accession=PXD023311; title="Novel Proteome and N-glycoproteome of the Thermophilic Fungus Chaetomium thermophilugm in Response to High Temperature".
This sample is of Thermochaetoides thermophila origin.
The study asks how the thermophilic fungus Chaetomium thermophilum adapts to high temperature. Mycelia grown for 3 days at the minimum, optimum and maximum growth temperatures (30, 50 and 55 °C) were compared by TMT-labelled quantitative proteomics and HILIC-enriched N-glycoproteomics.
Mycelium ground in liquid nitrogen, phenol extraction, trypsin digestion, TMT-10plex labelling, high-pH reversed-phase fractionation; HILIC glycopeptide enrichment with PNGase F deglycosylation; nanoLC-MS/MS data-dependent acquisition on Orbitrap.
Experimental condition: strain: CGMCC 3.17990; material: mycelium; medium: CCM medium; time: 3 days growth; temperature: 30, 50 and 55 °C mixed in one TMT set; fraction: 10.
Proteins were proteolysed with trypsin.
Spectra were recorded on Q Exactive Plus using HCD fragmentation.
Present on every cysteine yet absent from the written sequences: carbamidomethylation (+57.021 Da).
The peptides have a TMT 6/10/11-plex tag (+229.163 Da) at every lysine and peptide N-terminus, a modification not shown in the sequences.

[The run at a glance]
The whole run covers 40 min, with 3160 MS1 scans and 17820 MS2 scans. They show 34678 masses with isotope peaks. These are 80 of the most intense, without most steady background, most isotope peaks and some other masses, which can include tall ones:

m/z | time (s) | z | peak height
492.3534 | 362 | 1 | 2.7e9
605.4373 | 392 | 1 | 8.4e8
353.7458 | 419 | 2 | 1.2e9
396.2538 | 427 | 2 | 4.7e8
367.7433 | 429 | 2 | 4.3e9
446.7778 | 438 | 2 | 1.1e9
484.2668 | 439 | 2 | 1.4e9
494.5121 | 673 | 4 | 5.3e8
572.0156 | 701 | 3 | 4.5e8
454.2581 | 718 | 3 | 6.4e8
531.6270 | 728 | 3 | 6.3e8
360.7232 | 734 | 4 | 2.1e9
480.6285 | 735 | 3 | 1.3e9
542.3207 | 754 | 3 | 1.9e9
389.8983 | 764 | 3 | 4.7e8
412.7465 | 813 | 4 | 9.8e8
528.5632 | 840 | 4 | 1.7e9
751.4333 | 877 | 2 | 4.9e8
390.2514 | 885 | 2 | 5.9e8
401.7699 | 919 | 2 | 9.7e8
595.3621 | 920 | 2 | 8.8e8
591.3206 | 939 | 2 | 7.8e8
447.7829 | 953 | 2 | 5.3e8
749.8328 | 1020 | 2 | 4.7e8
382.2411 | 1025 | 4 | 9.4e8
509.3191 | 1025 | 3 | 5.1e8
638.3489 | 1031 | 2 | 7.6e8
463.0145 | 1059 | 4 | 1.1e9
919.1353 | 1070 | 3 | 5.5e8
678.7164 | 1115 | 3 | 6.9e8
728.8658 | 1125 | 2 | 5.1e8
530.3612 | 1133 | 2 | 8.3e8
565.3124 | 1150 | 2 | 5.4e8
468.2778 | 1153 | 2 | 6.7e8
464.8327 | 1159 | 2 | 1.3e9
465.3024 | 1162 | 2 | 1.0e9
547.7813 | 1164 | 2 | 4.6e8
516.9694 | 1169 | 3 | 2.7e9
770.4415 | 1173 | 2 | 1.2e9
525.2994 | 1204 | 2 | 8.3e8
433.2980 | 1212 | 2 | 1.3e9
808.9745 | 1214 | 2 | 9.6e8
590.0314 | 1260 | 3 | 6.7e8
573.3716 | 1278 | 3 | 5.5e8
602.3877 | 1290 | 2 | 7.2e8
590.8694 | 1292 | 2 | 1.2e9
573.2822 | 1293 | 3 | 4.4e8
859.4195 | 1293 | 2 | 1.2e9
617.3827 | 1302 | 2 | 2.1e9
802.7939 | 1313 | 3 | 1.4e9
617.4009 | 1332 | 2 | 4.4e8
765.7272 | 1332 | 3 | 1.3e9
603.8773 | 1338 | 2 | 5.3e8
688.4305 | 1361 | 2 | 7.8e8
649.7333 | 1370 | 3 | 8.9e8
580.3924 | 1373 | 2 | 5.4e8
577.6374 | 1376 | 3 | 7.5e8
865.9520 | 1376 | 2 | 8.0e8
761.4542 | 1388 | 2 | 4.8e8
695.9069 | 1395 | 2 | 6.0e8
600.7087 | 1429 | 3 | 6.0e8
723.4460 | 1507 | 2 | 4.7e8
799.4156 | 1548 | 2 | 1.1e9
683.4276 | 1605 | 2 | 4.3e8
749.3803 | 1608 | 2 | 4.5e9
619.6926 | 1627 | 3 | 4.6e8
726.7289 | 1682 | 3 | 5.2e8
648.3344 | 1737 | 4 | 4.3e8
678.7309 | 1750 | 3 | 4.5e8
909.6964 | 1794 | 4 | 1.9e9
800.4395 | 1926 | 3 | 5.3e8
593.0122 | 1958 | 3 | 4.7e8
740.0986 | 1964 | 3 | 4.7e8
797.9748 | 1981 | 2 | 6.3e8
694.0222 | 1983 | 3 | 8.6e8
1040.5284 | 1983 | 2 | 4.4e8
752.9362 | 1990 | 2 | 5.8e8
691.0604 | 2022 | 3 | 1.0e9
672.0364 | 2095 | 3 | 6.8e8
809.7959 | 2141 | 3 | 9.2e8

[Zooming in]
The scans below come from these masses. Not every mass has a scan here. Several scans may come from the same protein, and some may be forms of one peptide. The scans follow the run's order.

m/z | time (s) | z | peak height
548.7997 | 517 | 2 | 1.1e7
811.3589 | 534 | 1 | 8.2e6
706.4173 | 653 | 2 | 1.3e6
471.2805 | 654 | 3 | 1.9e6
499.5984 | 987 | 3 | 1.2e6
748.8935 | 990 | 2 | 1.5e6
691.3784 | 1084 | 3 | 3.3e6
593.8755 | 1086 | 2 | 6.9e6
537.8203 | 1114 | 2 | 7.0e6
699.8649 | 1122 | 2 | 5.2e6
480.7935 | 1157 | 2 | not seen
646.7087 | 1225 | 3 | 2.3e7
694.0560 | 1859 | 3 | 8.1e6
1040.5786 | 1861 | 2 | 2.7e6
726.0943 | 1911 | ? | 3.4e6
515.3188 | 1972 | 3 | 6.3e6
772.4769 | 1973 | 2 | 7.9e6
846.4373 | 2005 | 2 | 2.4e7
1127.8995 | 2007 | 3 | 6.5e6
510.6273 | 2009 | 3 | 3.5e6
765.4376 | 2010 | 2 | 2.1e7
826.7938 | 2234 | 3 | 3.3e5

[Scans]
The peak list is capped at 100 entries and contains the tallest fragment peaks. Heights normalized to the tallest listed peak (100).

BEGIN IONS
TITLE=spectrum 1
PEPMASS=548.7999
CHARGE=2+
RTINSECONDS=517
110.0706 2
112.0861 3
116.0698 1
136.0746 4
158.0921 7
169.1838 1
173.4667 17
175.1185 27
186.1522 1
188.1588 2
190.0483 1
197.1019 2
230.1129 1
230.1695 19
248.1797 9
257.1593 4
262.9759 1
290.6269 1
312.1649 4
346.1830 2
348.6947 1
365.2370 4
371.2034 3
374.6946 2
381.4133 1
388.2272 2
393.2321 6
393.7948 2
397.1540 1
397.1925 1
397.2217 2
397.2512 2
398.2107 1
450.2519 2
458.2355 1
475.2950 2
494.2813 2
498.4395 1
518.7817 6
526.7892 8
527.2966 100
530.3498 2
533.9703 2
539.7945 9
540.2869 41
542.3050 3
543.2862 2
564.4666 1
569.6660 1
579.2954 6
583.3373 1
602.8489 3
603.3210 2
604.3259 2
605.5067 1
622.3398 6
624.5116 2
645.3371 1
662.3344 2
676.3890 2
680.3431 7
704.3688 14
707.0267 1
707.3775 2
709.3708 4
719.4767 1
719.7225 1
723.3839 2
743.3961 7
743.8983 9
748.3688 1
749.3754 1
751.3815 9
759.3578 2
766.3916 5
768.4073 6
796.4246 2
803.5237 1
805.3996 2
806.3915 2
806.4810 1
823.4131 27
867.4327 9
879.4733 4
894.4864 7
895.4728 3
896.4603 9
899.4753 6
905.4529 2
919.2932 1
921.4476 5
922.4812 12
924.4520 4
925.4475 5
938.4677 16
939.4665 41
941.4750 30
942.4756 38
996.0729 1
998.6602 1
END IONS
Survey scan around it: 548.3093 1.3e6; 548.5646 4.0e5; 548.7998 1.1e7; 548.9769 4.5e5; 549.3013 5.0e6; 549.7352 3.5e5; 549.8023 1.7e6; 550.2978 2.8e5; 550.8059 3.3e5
Candidate: YTQSGGVR
Estimated confidence: very strong
Competing matches: none in contention
Annotation: parent-NH3++ (540.2869) | y1 (175.1185) | b6 (823.4131) | cleaved tag (230.1695) | y7 (704.3688) | b7 (922.4812) | parent-H2O++ (539.7945) | a7 (894.4864) | y1-NH3 (158.0921) | b1 (393.2321) | b3 (622.3398) | b5 (766.3916) | a1 (365.2370) | imm Y (136.0746) | y2-NH3 (257.1593) | b4 (709.3708) | imm R-NH3 (112.0861) | y4-NH3 (371.2034) | b2 (494.2813) | b6-NH3 (806.3915) | b7-NH3 (905.4529) | b3-H2O (604.3259) | y4 (388.2272) | b6-H2O (805.3996) | y6 (603.3210) | y5-NH3 (458.2355)

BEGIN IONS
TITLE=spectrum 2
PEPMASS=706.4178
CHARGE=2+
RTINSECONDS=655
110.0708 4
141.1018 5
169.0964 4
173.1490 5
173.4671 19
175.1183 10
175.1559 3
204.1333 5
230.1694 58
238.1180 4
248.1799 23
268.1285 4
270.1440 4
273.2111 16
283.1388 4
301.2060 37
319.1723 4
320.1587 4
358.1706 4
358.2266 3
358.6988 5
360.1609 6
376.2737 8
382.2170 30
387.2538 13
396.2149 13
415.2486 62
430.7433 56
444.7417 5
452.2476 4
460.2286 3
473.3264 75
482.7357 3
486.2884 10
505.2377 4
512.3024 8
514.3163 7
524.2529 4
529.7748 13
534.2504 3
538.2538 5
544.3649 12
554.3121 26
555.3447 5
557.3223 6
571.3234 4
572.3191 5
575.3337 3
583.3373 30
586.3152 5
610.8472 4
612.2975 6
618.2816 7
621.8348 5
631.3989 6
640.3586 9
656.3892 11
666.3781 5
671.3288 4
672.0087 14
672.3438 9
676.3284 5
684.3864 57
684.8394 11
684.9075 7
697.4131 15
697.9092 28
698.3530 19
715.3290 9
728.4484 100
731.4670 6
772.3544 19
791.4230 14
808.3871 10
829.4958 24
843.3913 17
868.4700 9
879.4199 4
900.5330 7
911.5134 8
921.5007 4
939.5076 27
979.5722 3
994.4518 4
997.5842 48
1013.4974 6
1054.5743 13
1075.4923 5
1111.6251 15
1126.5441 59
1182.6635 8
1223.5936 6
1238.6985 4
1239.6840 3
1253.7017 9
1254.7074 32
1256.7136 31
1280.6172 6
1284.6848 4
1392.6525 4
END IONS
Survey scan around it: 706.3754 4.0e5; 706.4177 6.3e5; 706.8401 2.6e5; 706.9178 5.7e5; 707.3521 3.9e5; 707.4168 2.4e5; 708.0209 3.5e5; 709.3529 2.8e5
Candidate: ANPATPSAPK
Estimated confidence: very strong
Competing matches: none in contention
Annotation: y5 (728.4484) | y2 (473.3264) | b2 (415.2486) | cleaved tag (230.1694) | b5 (684.3864) | y8 (997.5842) | b1 (301.2060) | b4 (583.3373) | parent-NH3++ (697.9092) | b8 (939.5076) | y6 (829.4958) | a1 (273.2111) | y9 (1111.6251) | parent-H2O++ (697.4131) | a2 (387.2538) | y3 (544.3649) | a5 (656.3892) | b7 (868.4700) | a8 (911.5134) | y1 (376.2737) | b3 (512.3024) | y7 (900.5330) | y4 (631.3989) | b5-H2O (666.3781) | int. PA-CO (141.1018) | a4 (555.3447) | int. PAT (270.1440) | b8-H2O (921.5007) | int. PA (169.0964) | int. NPA (283.1388) | y8-H2O (979.5722)

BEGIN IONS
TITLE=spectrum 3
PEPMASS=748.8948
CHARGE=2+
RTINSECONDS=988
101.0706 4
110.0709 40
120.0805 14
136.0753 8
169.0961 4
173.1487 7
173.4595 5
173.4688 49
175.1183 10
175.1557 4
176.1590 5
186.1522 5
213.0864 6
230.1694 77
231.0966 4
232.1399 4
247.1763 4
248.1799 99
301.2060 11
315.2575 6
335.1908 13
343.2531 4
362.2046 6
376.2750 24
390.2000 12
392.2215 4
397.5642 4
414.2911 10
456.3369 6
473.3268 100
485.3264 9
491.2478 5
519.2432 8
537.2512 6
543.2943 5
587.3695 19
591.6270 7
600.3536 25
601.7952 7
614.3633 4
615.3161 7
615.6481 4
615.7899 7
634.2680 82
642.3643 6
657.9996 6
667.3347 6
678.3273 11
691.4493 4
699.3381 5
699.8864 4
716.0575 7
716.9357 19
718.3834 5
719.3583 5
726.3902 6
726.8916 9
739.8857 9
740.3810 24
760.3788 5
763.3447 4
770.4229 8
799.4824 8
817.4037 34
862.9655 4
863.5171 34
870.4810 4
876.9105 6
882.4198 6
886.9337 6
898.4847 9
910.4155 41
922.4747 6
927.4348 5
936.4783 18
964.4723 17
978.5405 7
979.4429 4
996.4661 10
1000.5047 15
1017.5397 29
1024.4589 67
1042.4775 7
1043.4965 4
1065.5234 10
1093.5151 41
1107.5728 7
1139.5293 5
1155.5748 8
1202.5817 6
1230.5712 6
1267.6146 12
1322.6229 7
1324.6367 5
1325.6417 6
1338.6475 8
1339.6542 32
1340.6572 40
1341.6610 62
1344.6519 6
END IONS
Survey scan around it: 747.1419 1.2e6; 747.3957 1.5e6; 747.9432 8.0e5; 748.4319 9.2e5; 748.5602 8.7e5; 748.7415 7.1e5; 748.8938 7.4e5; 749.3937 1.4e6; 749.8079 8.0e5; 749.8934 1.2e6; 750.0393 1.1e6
Candidate: CEDIYNPK
Estimated confidence: very strong
Competing matches: none in contention
Annotation: y2 (473.3268) | b3 (634.2680) | cleaved tag (230.1694) | b6 (1024.4589) | b5 (910.4155) | y5 (863.5171) | y1 (376.2750) | parent-NH3++ (740.3810) | y3 (587.3695) | b1 (390.2000) | a6 (996.4661) | parent-H2O++ (739.8857) | b2 (519.2432) | imm Y (136.0753) | y6 (978.5405) | a5 (882.4198) | a1 (362.2046) | a2 (491.2478)

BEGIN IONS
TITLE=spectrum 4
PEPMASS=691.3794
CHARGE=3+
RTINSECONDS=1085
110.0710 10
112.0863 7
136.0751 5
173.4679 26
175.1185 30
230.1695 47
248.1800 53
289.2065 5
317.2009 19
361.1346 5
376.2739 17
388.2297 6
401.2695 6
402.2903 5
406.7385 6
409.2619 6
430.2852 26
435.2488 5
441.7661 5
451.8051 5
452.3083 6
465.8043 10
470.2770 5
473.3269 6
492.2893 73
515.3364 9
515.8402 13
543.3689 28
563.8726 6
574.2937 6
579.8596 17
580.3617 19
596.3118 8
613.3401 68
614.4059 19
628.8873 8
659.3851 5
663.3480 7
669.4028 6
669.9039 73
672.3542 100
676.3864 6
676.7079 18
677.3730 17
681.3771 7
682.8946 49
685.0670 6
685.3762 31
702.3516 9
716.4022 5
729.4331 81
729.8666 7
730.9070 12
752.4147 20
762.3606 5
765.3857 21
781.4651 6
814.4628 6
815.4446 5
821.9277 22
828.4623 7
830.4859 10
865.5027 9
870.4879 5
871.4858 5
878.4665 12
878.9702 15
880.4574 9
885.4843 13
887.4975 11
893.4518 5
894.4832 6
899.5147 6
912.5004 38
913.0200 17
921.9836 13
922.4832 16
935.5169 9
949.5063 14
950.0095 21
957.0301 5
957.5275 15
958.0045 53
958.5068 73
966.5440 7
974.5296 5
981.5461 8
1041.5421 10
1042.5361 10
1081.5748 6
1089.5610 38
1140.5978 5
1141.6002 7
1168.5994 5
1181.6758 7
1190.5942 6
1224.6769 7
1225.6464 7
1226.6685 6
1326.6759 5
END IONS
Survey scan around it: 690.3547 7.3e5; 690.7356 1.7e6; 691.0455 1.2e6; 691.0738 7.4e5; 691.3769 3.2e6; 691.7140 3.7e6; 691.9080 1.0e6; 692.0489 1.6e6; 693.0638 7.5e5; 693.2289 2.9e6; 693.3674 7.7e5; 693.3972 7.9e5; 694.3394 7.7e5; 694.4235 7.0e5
Candidate: SILADTGSDTLRPVNQR
Estimated confidence: very strong
Competing matches: none in contention
Annotation: y12++ (672.3542) | b5 (729.4331) | y8++ (492.2893) | y5 (613.3401) | cleaved tag (230.1695) | b9 (1089.5610) | parent-H2O+++ (685.3762) | y1 (175.1185) | b3 (543.3689) | b2 (430.2852) | y15++ (821.9277) | y14++ (765.3857) | b16++ isotope (950.0095) | y6-NH3 (752.4147) | b1 (317.2009) | b4 (614.4059) | y16++ isotope (878.9702) | b16++ (949.5063) | b15++ (885.4843) | y16++ (878.4665) | b7 (887.4975) | b6 (830.4859) | y7-NH3 (865.5027) | y5-NH3 (596.3118) | y13++ (729.8666) | y8-NH3 (966.5440) | b14++ (828.4623) | imm R-NH3 (112.0863) | y12-H2O++ (663.3480) | y9-NH3 (1081.5748) | int. DTGS (361.1346) | b8 (974.5296) | a1 (289.2065) | y10-NH3 (1168.5994) | y12-NH3 (1326.6759) | y7++ (441.7661) | a2 (402.2903)

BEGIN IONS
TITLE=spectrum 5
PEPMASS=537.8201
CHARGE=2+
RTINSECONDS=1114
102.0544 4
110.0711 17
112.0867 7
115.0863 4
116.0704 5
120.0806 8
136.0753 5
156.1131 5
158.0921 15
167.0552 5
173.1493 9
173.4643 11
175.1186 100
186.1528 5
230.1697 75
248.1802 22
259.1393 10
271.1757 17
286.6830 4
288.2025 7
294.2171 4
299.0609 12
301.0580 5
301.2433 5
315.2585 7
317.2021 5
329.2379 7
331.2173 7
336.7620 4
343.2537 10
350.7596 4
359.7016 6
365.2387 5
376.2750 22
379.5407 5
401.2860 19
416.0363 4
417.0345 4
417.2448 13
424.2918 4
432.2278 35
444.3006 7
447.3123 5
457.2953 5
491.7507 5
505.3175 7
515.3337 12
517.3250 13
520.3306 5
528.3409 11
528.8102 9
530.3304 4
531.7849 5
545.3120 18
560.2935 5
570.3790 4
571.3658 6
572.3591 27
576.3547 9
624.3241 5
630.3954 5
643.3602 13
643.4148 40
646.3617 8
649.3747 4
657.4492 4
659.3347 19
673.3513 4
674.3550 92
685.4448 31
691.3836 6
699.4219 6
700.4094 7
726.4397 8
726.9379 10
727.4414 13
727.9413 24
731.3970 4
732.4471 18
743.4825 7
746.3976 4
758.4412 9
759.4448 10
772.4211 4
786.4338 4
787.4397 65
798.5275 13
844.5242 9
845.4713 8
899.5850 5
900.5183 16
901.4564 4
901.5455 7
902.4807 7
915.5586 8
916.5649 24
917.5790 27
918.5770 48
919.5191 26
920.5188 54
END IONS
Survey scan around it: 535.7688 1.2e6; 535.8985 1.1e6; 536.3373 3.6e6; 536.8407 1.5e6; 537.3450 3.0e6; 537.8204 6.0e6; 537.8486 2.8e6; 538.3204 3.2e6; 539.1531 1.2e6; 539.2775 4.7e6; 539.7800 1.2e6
Candidate: SDIEIIR
Estimated confidence: very strong
Competing matches: none in contention
Annotation: y1 (175.1186) | b4 (674.3550) | cleaved tag (230.1697) | b5 (787.4397) | y5 (643.4148) | b2 (432.2278) | y3 (401.2860) | b3 (545.3120) | y2-NH3 (271.1757) | b6 (900.5183) | y1-NH3 (158.0921) | a5 (759.4448) | y6 (758.4412) | parent-H2O++ (528.8102) | a4 (646.3617) | y2 (288.2025) | imm R-NH3 (112.0867) | b1 (317.2021) | y4 (530.3304) | imm E (102.0544)

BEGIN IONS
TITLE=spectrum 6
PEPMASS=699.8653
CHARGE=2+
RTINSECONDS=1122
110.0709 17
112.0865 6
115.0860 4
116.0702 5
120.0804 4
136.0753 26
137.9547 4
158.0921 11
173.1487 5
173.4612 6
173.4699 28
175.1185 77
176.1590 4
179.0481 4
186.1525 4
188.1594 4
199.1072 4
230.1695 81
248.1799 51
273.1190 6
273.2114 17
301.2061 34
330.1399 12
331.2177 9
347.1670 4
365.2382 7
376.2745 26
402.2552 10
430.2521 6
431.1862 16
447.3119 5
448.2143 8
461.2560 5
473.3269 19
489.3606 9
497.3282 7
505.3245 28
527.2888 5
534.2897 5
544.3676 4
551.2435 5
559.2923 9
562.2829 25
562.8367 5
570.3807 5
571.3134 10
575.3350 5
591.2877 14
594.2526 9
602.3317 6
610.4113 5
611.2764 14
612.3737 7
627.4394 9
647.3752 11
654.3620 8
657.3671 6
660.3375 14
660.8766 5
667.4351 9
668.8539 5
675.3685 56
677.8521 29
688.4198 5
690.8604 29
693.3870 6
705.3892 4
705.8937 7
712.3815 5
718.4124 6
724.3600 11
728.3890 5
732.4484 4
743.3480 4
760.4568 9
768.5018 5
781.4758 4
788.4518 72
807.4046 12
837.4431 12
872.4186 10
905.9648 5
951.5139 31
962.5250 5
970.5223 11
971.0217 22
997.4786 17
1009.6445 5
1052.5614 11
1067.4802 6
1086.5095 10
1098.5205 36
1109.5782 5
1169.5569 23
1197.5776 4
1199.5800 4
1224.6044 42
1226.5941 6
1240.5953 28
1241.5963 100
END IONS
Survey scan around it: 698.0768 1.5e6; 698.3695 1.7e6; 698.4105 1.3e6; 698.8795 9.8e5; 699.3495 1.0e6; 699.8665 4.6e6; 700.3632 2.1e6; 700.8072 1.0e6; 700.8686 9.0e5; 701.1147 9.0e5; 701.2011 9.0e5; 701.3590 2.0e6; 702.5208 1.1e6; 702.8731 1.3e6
Candidate: ATCLIYTGDR
Estimated confidence: very strong
Competing matches: none in contention
Annotation: cleaved tag (230.1695) | y1 (175.1185) | b5 (788.4518) | b4 (675.3685) | b9 (1224.6044) | y9 (1098.5205) | b1 (301.2061) | b6 (951.5139) | parent-H2O++ (690.8604) | imm Y (136.0753) | b3 (562.2829) | a1 (273.2114) | y8 (997.4786) | y4-NH3 (431.1862) | y5 (611.2764) | y3-NH3 (330.1399) | y7 (837.4431) | b7 (1052.5614) | y1-NH3 (158.0921) | a4 (647.3752) | y6 (724.3600) | b2 (402.2552) | y5-NH3 (594.2526) | a5 (760.4568) | y4 (448.2143) | y2-NH3 (273.1190) | imm R-NH3 (112.0865) | a3 (534.2897) | b8 (1109.5782) | y3 (347.1670)

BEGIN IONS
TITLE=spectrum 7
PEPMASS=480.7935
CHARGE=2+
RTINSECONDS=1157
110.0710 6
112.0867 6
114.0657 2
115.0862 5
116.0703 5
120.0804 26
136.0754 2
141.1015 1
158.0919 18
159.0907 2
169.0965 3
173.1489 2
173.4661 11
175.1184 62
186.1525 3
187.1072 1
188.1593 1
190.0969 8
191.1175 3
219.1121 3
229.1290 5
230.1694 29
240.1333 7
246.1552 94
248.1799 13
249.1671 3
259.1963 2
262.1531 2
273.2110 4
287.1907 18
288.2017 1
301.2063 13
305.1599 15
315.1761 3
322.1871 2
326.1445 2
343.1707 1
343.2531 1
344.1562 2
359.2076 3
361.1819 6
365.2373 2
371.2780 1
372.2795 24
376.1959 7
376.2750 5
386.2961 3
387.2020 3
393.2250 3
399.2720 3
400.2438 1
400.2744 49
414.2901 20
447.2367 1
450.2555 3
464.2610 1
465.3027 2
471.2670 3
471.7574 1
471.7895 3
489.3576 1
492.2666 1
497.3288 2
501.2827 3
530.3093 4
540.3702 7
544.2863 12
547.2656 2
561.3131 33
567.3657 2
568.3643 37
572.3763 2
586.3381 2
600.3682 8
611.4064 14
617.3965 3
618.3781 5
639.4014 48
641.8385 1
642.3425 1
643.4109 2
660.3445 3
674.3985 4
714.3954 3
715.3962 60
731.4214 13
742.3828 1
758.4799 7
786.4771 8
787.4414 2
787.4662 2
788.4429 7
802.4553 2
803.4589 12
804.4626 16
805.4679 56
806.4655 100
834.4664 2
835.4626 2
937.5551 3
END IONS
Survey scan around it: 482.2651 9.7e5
Candidate: GIPAAFR
Estimated confidence: very strong
Competing matches: none in contention
Annotation: y1 (175.1184) | b2 (400.2744) | b5 (639.4014) | b4 (568.3643) | y5 (561.3131) | cleaved tag (230.1694) | imm F (120.0804) | a2 (372.2795) | b1 (287.1907) | y1-NH3 (158.0919) | y2-NH3 (305.1599) | a5 (611.4064) | y5-NH3 (544.2863) | b6 (786.4771) | int. PAA (240.1333) | a6 (758.4799) | y3-NH3 (376.1959) | a4 (540.3702) | imm R-NH3 (112.0867) | y6 (674.3985) | parent-H2O++ (471.7895) | int. PAAF (387.2020) | y3 (393.2250) | a1 (259.1963) | b3 (497.3288) | y2 (322.1871) | y4 (464.2610) | y4-NH3 (447.2367)

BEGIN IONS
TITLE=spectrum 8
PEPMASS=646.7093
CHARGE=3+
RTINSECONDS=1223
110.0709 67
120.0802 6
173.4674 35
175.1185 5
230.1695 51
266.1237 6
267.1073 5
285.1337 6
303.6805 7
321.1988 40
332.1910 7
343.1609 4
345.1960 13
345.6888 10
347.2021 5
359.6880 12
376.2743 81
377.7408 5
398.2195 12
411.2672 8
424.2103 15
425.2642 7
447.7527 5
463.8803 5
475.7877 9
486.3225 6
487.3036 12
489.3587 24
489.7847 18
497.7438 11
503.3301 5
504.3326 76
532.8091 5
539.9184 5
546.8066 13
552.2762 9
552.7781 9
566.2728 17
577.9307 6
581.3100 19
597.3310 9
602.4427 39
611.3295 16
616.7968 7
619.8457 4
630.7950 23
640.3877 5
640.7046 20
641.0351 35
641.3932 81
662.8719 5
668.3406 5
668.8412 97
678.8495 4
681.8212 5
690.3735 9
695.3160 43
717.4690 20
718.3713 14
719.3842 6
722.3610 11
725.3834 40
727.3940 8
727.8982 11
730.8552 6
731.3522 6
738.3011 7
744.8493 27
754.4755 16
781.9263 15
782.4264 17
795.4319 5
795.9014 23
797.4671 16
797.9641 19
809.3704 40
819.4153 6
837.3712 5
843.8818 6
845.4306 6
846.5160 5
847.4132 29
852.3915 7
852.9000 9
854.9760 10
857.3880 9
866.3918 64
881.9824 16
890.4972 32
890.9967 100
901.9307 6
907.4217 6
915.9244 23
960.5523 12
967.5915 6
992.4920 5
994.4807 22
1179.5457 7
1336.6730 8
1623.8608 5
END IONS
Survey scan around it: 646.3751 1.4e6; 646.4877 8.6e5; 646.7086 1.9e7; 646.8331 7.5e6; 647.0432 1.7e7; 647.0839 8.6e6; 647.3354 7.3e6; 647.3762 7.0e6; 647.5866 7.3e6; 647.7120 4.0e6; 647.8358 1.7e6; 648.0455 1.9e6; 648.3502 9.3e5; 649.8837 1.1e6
Candidate: DKFENEDLIK
Estimated confidence: very strong
Competing matches: none in contention
Annotation: b7++ (668.8412) | y1 (376.2743) | cleaved tag (230.1695) | b8++ (725.3834) | y3 (602.4427) | parent-NH3+++ (641.0351) | y2 (489.3587) | y4 (717.4690) | parent-H2O+++ (640.7046) | y9++ isotope (797.9641) | b4++ (489.7847) | b9++ isotope (782.4264) | y9++ (797.4671) | b6++ (611.3295) | b9++ (781.9263) | b1 (345.1960) | b5++ (546.8066) | y6 (960.5523) | b7 (1336.6730) | b3++ (425.2642) | imm F (120.0802) | y5 (846.5160)
Another precursor seems to contribute: YTSHEFHEEVENVIHQK (4+, m/z 646.83): y2 (504.3326) | b3 (581.3100) | y3 (641.3932) | b4 (718.3713) | y4 (754.4755) | b5 (847.4132) | y6 (967.5915) | b6 (994.4807)

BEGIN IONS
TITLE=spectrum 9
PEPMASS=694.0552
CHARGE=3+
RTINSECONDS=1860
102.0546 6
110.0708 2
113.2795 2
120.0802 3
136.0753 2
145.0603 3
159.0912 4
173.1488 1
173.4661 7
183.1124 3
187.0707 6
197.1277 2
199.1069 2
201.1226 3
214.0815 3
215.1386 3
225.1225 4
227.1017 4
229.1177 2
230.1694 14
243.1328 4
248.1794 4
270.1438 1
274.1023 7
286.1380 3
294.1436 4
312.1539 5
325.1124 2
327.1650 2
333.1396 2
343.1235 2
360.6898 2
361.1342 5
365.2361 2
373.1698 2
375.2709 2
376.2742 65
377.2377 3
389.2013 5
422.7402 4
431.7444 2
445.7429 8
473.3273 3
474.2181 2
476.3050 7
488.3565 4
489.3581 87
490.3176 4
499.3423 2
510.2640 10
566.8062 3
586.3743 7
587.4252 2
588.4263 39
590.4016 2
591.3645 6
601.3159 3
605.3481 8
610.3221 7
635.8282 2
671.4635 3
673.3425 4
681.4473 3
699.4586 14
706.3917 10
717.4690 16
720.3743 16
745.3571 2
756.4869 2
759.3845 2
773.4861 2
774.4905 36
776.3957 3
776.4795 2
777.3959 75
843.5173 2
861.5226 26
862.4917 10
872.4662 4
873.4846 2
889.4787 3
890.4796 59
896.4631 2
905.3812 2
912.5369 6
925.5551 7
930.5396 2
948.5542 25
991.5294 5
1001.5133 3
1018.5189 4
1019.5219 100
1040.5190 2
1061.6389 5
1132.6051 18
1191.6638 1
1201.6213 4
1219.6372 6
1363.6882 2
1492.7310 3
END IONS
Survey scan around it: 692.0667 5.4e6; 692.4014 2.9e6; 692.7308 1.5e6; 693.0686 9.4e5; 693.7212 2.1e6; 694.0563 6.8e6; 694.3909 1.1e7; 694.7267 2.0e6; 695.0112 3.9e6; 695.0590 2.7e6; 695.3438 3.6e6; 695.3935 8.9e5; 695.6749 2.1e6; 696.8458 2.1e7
Candidate: FVEDGIELSSGEVLK
Estimated confidence: very strong
Competing matches: none in contention
Annotation: b7 (1019.5219) | y2 (489.3581) | b5 (777.3959) | y1 (376.2742) | b6 (890.4796) | y3 (588.4263) | y5 (774.4905) | y6 (861.5226) | y7 (948.5542) | b8 (1132.6051) | b4 (720.3743) | y4 (717.4690) | y4-H2O (699.4586) | cleaved tag (230.1694) | b3 (605.3481) | b2 (476.3050) | int. SGE (274.1023) | b9 (1219.6372) | imm E (102.0546) | int. GE (187.0707) | a7 (991.5294) | int. SSGE (361.1342) | y8 (1061.6389) | b6-H2O (872.4662) | b9-H2O (1201.6213) | int. IE (243.1328) | int. IE-H2O (225.1225) | int. LS (201.1226) | b1 (377.2377) | b12 (1492.7310) | b7-H2O (1001.5133) | int. SG (145.0603) | int. IE-CO (215.1386) | int. LS-H2O (183.1124) | int. DGI (286.1380) | imm F (120.0802) | y7-H2O (930.5396) | y5-H2O (756.4869) | b5-H2O (759.3845) | y6-H2O (843.5173) | int. SGEV (373.1698) | b11 (1363.6882) | int. VE (229.1177)

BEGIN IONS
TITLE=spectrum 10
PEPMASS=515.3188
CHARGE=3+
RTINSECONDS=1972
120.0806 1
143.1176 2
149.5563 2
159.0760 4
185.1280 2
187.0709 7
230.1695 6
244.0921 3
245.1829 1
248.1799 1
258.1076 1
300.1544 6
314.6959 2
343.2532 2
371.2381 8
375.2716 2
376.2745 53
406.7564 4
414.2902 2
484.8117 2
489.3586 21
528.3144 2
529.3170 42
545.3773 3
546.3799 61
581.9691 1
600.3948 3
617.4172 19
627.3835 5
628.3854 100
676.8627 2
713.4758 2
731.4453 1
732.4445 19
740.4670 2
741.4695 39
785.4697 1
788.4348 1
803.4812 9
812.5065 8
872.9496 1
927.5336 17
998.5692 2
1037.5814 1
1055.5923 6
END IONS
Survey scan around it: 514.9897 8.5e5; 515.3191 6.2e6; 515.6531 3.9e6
Candidate: LADVLADAGLK
Estimated confidence: very strong
Competing matches: none in contention
Annotation: b4 (628.3854) | y3 (546.3799) | y1 (376.2745) | b3 (529.3170) | b5 (741.4695) | y2 (489.3586) | y5 (732.4445) | y4 (617.4172) | b7 (927.5336) | y6 (803.4812) | b6 (812.5065) | int. AD (187.0709) | int. LAD (300.1544) | cleaved tag (230.1695) | b9 (1055.5923) | int. AD-CO (159.0760) | int. DAG (244.0921) | y4-NH3 (600.3948) | a5 (713.4758) | b1 (343.2532) | b2 (414.2902) | int. LA (185.1280) | b8 (998.5692) | y2++ (245.1829) | b9-H2O (1037.5814) | y6-H2O (785.4697) | int. ADA (258.1076)

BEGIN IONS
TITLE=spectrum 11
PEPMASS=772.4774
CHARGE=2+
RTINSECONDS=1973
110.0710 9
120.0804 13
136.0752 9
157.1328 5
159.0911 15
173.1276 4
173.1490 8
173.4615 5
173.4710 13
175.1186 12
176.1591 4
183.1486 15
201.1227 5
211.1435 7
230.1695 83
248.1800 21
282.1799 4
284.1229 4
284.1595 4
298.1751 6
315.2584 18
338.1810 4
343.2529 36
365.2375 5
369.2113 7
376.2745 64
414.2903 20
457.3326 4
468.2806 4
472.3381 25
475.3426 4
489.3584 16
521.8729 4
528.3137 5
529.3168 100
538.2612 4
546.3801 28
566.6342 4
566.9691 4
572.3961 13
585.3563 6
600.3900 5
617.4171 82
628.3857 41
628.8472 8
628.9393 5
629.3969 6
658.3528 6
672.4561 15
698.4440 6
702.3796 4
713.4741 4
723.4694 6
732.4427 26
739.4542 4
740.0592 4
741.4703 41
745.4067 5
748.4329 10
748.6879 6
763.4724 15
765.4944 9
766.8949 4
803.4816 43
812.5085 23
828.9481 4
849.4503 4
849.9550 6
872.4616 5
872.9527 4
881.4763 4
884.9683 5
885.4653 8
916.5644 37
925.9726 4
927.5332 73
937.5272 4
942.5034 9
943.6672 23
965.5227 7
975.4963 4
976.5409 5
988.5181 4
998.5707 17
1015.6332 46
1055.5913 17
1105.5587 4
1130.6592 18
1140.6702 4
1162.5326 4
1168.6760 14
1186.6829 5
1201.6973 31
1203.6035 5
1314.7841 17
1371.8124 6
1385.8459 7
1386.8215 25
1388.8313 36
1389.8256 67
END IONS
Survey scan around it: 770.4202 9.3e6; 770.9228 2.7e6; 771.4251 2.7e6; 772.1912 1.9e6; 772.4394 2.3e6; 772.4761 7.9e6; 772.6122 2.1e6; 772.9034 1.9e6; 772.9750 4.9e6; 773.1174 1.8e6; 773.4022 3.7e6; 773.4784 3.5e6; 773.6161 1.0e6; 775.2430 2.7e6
The same neutral mass as scan 10, in a different charge state and at about the same time. Shared peaks include that scan's b8, b9, y1, y2, y3, y4, y5 and y6.
Candidate: LADVLADAGLK
Estimated confidence: very strong
Competing matches: none in contention
Annotation: b3 (529.3168) | cleaved tag (230.1695) | y4 (617.4171) | b7 (927.5332) | y1 (376.2745) | y8 (1015.6332) | y6 (803.4816) | b4 (628.3857) | b5 (741.4703) | y7 (916.5644) | b1 (343.2529) | y10 (1201.6973) | y3 (546.3801) | y5 (732.4427) | b6 (812.5085) | b2 (414.2903) | a1 (315.2584) | y9 (1130.6592) | b8 (998.5707) | b9 (1055.5913) | y2 (489.3584) | parent-H2O++ (763.4724) | b10 (1168.6760) | y4-NH3 (600.3900) | a5 (713.4741)

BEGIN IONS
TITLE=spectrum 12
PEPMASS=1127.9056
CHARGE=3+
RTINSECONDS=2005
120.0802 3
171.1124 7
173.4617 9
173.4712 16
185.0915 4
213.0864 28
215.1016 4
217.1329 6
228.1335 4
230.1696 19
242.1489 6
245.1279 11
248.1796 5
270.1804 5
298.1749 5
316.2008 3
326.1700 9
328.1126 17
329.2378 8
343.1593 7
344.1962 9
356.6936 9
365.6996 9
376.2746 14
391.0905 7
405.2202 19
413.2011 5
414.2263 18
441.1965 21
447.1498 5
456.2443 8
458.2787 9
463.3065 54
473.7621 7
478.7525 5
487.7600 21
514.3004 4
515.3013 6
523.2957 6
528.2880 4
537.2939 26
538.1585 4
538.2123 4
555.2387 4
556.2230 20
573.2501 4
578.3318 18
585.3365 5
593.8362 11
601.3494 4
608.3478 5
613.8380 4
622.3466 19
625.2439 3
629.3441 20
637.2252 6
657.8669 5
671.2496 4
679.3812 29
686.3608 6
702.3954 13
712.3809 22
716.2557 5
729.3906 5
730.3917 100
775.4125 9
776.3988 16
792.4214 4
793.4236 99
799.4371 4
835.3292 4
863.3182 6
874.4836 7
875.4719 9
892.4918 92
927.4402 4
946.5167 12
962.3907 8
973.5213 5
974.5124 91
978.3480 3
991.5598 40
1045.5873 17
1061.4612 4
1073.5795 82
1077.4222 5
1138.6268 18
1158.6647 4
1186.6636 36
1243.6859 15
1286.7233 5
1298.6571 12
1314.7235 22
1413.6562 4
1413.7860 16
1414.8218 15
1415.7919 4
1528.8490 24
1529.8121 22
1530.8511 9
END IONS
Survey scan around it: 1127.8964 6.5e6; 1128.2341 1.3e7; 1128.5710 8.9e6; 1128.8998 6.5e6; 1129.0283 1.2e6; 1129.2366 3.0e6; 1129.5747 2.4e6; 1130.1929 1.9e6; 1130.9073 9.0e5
Candidate: VEGNTPFVLGAVDPDIDDCFVVNTDSK
Estimated confidence: strong
Competing matches: none in contention
Annotation: b5 (730.3917) | y5 (793.4236) | y6 (892.4918) | b7 (974.5124) | b8 (1073.5795) | y2 (463.3065) | y7 (991.5598) | b9 (1186.6636) | y4 (679.3812) | int. DP (213.0864) | b5-H2O (712.3809) | b11 (1314.7235) | int. DPDI (441.1965) | b4 (629.3441) | int. PDIDD (556.2230) | cleaved tag (230.1696) | y8 (1138.6268) | y3 (578.3318) | int. DPD (328.1126) | a8 (1045.5873) | y5-NH3 (776.3988) | b12 (1413.7860) | b10 (1243.6859) | y1 (376.2746) | a5 (702.3954) | a7 (946.5167) | y9 (1298.6571) | int. PF (245.1279) | int. PFV (344.1962) | int. PDI (326.1700) | y5-H2O (775.4125) | b2 (458.2787) | y6-NH3 (875.4719) | b1 (329.2378) | int. LG (171.1124) | y6-H2O (874.4836) | int. GAVD (343.1593) | int. DDC (391.0905) | int. PF-CO (217.1329) | int. LGA (242.1489) | b3 (515.3013) | int. PDIDDC (716.2557) | int. VLG (270.1804) | a11 (1286.7233) | int. PFVLGA (585.3365) | y14++ (927.4402) | int. VD (215.1016) | int. GAV (228.1335) | int. DDCF (538.1585) | a4 (601.3494) | int. DP-CO (185.0915) | int. PFVLG (514.3004) | a9 (1158.6647) | imm F (120.0802)

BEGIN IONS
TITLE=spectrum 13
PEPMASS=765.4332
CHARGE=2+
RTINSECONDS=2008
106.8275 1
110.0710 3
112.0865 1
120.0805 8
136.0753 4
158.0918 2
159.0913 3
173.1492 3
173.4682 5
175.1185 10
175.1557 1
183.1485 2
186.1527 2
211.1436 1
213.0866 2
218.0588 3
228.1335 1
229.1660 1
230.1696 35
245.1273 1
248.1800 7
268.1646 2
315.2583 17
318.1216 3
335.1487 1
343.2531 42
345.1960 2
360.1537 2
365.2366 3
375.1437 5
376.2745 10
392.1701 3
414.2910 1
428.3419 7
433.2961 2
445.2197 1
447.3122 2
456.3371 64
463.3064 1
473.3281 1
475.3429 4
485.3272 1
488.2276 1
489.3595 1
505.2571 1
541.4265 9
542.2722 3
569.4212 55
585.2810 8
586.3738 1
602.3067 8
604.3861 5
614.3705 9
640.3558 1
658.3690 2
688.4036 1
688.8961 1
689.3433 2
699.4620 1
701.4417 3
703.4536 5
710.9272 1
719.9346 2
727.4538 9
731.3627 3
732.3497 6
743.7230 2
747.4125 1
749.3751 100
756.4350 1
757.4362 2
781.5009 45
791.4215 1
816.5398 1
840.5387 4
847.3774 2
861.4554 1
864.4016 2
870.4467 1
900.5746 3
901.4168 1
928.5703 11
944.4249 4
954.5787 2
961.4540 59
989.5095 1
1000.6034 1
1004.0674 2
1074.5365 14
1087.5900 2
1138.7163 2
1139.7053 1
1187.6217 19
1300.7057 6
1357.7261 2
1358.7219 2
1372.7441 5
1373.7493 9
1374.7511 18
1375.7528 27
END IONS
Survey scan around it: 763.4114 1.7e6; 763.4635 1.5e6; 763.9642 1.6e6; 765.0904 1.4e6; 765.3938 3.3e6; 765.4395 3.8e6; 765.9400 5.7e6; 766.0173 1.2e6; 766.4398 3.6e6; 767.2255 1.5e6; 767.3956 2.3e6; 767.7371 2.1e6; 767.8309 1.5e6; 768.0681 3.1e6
Candidate: LLIPDFPLGCR
Estimated confidence: strong
Competing matches: none in contention
Annotation: y6 (749.3751) | b2 (456.3371) | y8 (961.4540) | b3 (569.4212) | b5 (781.5009) | b1 (343.2531) | cleaved tag (230.1696) | y10 (1187.6217) | a1 (315.2583) | y9 (1074.5365) | b6 (928.5703) | y1 (175.1185) | a3 (541.4265) | y5-NH3 (585.2810) | imm F (120.0805) | y5 (602.3067) | a2 (428.3419) | y6-NH3 (732.3497) | y3-NH3 (375.1437) | y8-NH3 (944.4249) | a6 (900.5746) | int. GC (218.0588) | y3 (392.1701) | y2-NH3 (318.1216) | int. PD (213.0866) | int. IP-CO (183.1485) | int. PDF (360.1537) | y7 (864.4016) | y1-NH3 (158.0918) | y7-NH3 (847.3774) | int. PLG (268.1646) | int. IP (211.1436) | imm R-NH3 (112.0865) | parent-H2O++ (756.4350) | y4 (505.2571) | y2 (335.1487) | int. FP (245.1273) | y4-NH3 (488.2276)

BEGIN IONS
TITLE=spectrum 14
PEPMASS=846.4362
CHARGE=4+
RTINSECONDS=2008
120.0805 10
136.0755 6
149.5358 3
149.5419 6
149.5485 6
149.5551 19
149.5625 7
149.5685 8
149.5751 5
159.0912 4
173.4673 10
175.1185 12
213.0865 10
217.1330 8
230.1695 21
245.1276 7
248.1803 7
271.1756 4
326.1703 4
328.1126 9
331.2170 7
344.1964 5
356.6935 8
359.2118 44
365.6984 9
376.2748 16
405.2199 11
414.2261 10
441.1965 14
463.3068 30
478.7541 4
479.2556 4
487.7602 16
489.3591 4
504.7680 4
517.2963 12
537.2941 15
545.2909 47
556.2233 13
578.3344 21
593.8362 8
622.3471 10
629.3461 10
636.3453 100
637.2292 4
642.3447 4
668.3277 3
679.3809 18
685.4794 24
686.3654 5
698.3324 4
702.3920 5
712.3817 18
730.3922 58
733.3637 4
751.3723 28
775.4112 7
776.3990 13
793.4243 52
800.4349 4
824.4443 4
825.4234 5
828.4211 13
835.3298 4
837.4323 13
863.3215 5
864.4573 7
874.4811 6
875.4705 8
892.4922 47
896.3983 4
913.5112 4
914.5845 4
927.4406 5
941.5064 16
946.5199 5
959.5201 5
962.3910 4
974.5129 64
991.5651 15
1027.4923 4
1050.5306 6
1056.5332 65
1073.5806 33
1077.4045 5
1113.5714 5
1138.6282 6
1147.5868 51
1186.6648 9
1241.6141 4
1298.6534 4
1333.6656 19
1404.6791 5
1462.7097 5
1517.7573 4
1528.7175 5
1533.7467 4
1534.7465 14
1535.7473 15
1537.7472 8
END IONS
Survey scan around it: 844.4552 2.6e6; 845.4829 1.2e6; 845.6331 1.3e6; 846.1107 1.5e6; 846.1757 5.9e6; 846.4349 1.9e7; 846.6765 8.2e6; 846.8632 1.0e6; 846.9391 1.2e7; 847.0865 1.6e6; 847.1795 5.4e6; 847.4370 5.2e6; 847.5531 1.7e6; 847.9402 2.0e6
Candidate: VEGNTPFVLGAVDPDIDDCFVVNTDSK picked at isotope +1
Estimated confidence: strong
Competing matches: none in contention
Annotation: b7 (974.5129) | b5 (730.3922) | y5 (793.4243) | y6 (892.4922) | b8 (1073.5806) | y2 (463.3068) | cleaved tag (230.1695) | y3 (578.3344) | y4 (679.3809) | b5-H2O (712.3817) | y1 (376.2748) | y7 (991.5651) | int. DPDI (441.1965) | int. PDIDD (556.2233) | y5-NH3 (776.3990) | b4 (629.3461) | imm F (120.0805) | b9 (1186.6648) | int. DPD (328.1126) | y6-NH3 (875.4705) | y5-H2O (775.4112) | y6-H2O (874.4811) | y8 (1138.6282) | y14++ (927.4406) | a7 (946.5199) | int. PFV (344.1964) | a5 (702.3920) | y11 (1528.7175) | y25++ (1462.7097) | y9 (1298.6534) | int. PDI (326.1703)

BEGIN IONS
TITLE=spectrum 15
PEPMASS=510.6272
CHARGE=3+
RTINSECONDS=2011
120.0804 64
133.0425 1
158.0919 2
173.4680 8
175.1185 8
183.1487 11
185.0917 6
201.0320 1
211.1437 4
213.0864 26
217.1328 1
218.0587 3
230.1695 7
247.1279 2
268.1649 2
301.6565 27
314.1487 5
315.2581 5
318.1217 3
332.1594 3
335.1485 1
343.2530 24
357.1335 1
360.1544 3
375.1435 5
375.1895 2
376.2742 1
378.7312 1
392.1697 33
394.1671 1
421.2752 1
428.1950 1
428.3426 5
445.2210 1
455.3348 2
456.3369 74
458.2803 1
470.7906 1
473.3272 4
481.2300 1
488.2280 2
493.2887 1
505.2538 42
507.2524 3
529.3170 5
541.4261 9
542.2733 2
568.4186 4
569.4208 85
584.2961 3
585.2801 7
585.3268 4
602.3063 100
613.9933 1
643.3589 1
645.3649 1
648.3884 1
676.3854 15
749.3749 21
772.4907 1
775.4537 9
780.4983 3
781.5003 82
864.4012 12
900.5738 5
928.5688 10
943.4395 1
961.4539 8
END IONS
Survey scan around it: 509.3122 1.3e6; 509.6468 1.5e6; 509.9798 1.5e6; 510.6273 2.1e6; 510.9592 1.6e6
Same neutral mass as scan 13, in a different charge state and at about the same time. The peaks in common include that scan's y1, y2, y3, y4, y5, y6, y7 and y8.
Candidate: LLIPDFPLGCR
Estimated confidence: very strong
Competing matches: none in contention
Annotation: y5 (602.3063) | b3 (569.4208) | b5 (781.5003) | b2 (456.3369) | imm F (120.0804) | y4 (505.2538) | y3 (392.1697) | y5++ (301.6565) | int. PD (213.0864) | b1 (343.2530) | y6 (749.3749) | y7 (864.4012) | int. IP-CO (183.1487) | b6 (928.5688) | a3 (541.4261) | y1 (175.1185) | y8 (961.4539) | cleaved tag (230.1695) | y5-NH3 (585.2801) | int. PD-CO (185.0917) | a2 (428.3426) | a6 (900.5738) | a1 (315.2581) | y3-NH3 (375.1435) | int. IP (211.1437) | int. PDF (360.1544) | int. GC (218.0587) | y2-NH3 (318.1217) | y6++ (375.1895) | y4-NH3 (488.2280) | int. PLG (268.1649) | y1-NH3 (158.0919) | y8++ (481.2300) | y2 (335.1485) | int. PLGC (428.1950) | imm C(cam) (133.0425) | y8-H2O (943.4395)

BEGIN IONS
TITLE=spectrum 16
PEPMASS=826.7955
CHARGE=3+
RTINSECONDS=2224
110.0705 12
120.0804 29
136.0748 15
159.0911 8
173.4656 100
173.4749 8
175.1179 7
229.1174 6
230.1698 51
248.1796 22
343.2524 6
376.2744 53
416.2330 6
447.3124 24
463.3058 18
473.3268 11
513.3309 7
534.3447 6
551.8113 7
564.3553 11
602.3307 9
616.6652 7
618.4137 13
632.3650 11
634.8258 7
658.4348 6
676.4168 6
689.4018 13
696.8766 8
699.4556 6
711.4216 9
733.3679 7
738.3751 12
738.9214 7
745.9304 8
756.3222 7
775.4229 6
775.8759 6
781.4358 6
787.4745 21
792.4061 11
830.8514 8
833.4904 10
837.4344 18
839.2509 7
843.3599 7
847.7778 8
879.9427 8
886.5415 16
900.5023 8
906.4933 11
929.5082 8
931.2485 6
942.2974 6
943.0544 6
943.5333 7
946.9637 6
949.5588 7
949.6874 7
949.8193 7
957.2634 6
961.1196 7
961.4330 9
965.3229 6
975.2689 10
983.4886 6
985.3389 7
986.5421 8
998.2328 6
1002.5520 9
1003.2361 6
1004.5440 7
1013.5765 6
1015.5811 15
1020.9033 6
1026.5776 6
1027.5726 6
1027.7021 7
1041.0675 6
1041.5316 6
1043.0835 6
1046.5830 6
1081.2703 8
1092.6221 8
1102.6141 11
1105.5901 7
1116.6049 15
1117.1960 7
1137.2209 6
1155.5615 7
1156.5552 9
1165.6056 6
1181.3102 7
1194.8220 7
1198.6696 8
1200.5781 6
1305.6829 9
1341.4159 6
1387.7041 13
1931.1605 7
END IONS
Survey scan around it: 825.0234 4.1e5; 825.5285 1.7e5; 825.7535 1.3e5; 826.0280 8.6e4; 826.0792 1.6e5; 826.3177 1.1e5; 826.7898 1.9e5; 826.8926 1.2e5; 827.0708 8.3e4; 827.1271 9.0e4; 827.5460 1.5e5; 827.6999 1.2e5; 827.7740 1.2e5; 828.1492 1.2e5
Candidate: no reliable match

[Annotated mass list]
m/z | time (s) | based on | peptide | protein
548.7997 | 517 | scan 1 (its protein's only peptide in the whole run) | YTQSGGVR | Proteasome subunit alpha type (G0SHF6) (rests on one peptide)
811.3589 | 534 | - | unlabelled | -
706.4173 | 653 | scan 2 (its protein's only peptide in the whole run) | ANPATPSAPK | Hyphal anastamosis-8 protein (G0SBQ0) (rests on one peptide)
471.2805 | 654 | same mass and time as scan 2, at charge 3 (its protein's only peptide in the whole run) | ANPATPSAPK | Hyphal anastamosis-8 protein (G0SBQ0) (rests on one peptide)
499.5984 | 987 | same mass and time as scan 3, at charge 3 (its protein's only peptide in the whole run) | CEDIYNPK | Enzyme regulator-like protein (G0S0H1) (rests on one peptide)
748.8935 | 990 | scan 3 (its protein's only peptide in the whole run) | CEDIYNPK | Enzyme regulator-like protein (G0S0H1) (rests on one peptide)
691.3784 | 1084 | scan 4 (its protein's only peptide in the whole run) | SILADTGSDTLRPVNQR | Phospholipid-binding protein (G0S155) (rests on one peptide)
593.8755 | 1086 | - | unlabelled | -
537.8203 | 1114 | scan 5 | SDIEIIR | 5'-3' exoribonuclease (G0S058)
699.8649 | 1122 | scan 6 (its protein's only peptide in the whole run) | ATCLIYTGDR | GDP-Man:Man(3)GlcNAc(2)-PP-Dol alpha-1,2-mannosyltransferase (G0S238) (rests on one peptide)
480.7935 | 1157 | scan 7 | GIPAAFR | 5'-3' exoribonuclease (G0S058)
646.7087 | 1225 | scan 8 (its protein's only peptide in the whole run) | DKFENEDLIK | NFACT RNA-binding domain-containing protein (G0RZC9) (rests on one peptide)
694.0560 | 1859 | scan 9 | FVEDGIELSSGEVLK | Monooxygenase-like protein (G0SF64)
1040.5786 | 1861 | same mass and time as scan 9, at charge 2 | FVEDGIELSSGEVLK | Monooxygenase-like protein (G0SF64)
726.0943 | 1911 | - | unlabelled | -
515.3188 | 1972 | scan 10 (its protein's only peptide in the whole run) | LADVLADAGLK | Nitrate reductase [NADPH] (G0S2S8) (rests on one peptide)
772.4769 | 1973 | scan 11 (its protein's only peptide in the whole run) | LADVLADAGLK | Nitrate reductase [NADPH] (G0S2S8) (rests on one peptide)
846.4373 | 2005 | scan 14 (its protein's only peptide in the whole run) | VEGNTPFVLGAVDPDIDDCFVVNTDSK picked at isotope +1 | Putative carbohydrate binding protein (G0S2Z5) (rests on one peptide)
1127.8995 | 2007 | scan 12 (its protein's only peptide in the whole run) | VEGNTPFVLGAVDPDIDDCFVVNTDSK | Putative carbohydrate binding protein (G0S2Z5) (rests on one peptide)
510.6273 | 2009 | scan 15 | LLIPDFPLGCR | Monooxygenase-like protein (G0SF64)
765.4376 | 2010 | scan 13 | LLIPDFPLGCR | Monooxygenase-like protein (G0SF64)
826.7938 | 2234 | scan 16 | unlabelled | -

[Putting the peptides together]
- Scans 5 and 7: 2 peptides of 5'-3' exoribonuclease (CTHT_0008830, G0S058, Chaetomium thermophilum). These scans cover residues 2-8 and 848-854 of its 1066 residues.
- Scans 9, 13 and 15: 2 peptides of Monooxygenase-like protein (CTHT_0060950, G0SF64, Chaetomium thermophilum). These scans cover residues 308-318 and 345-359 of its 558 residues.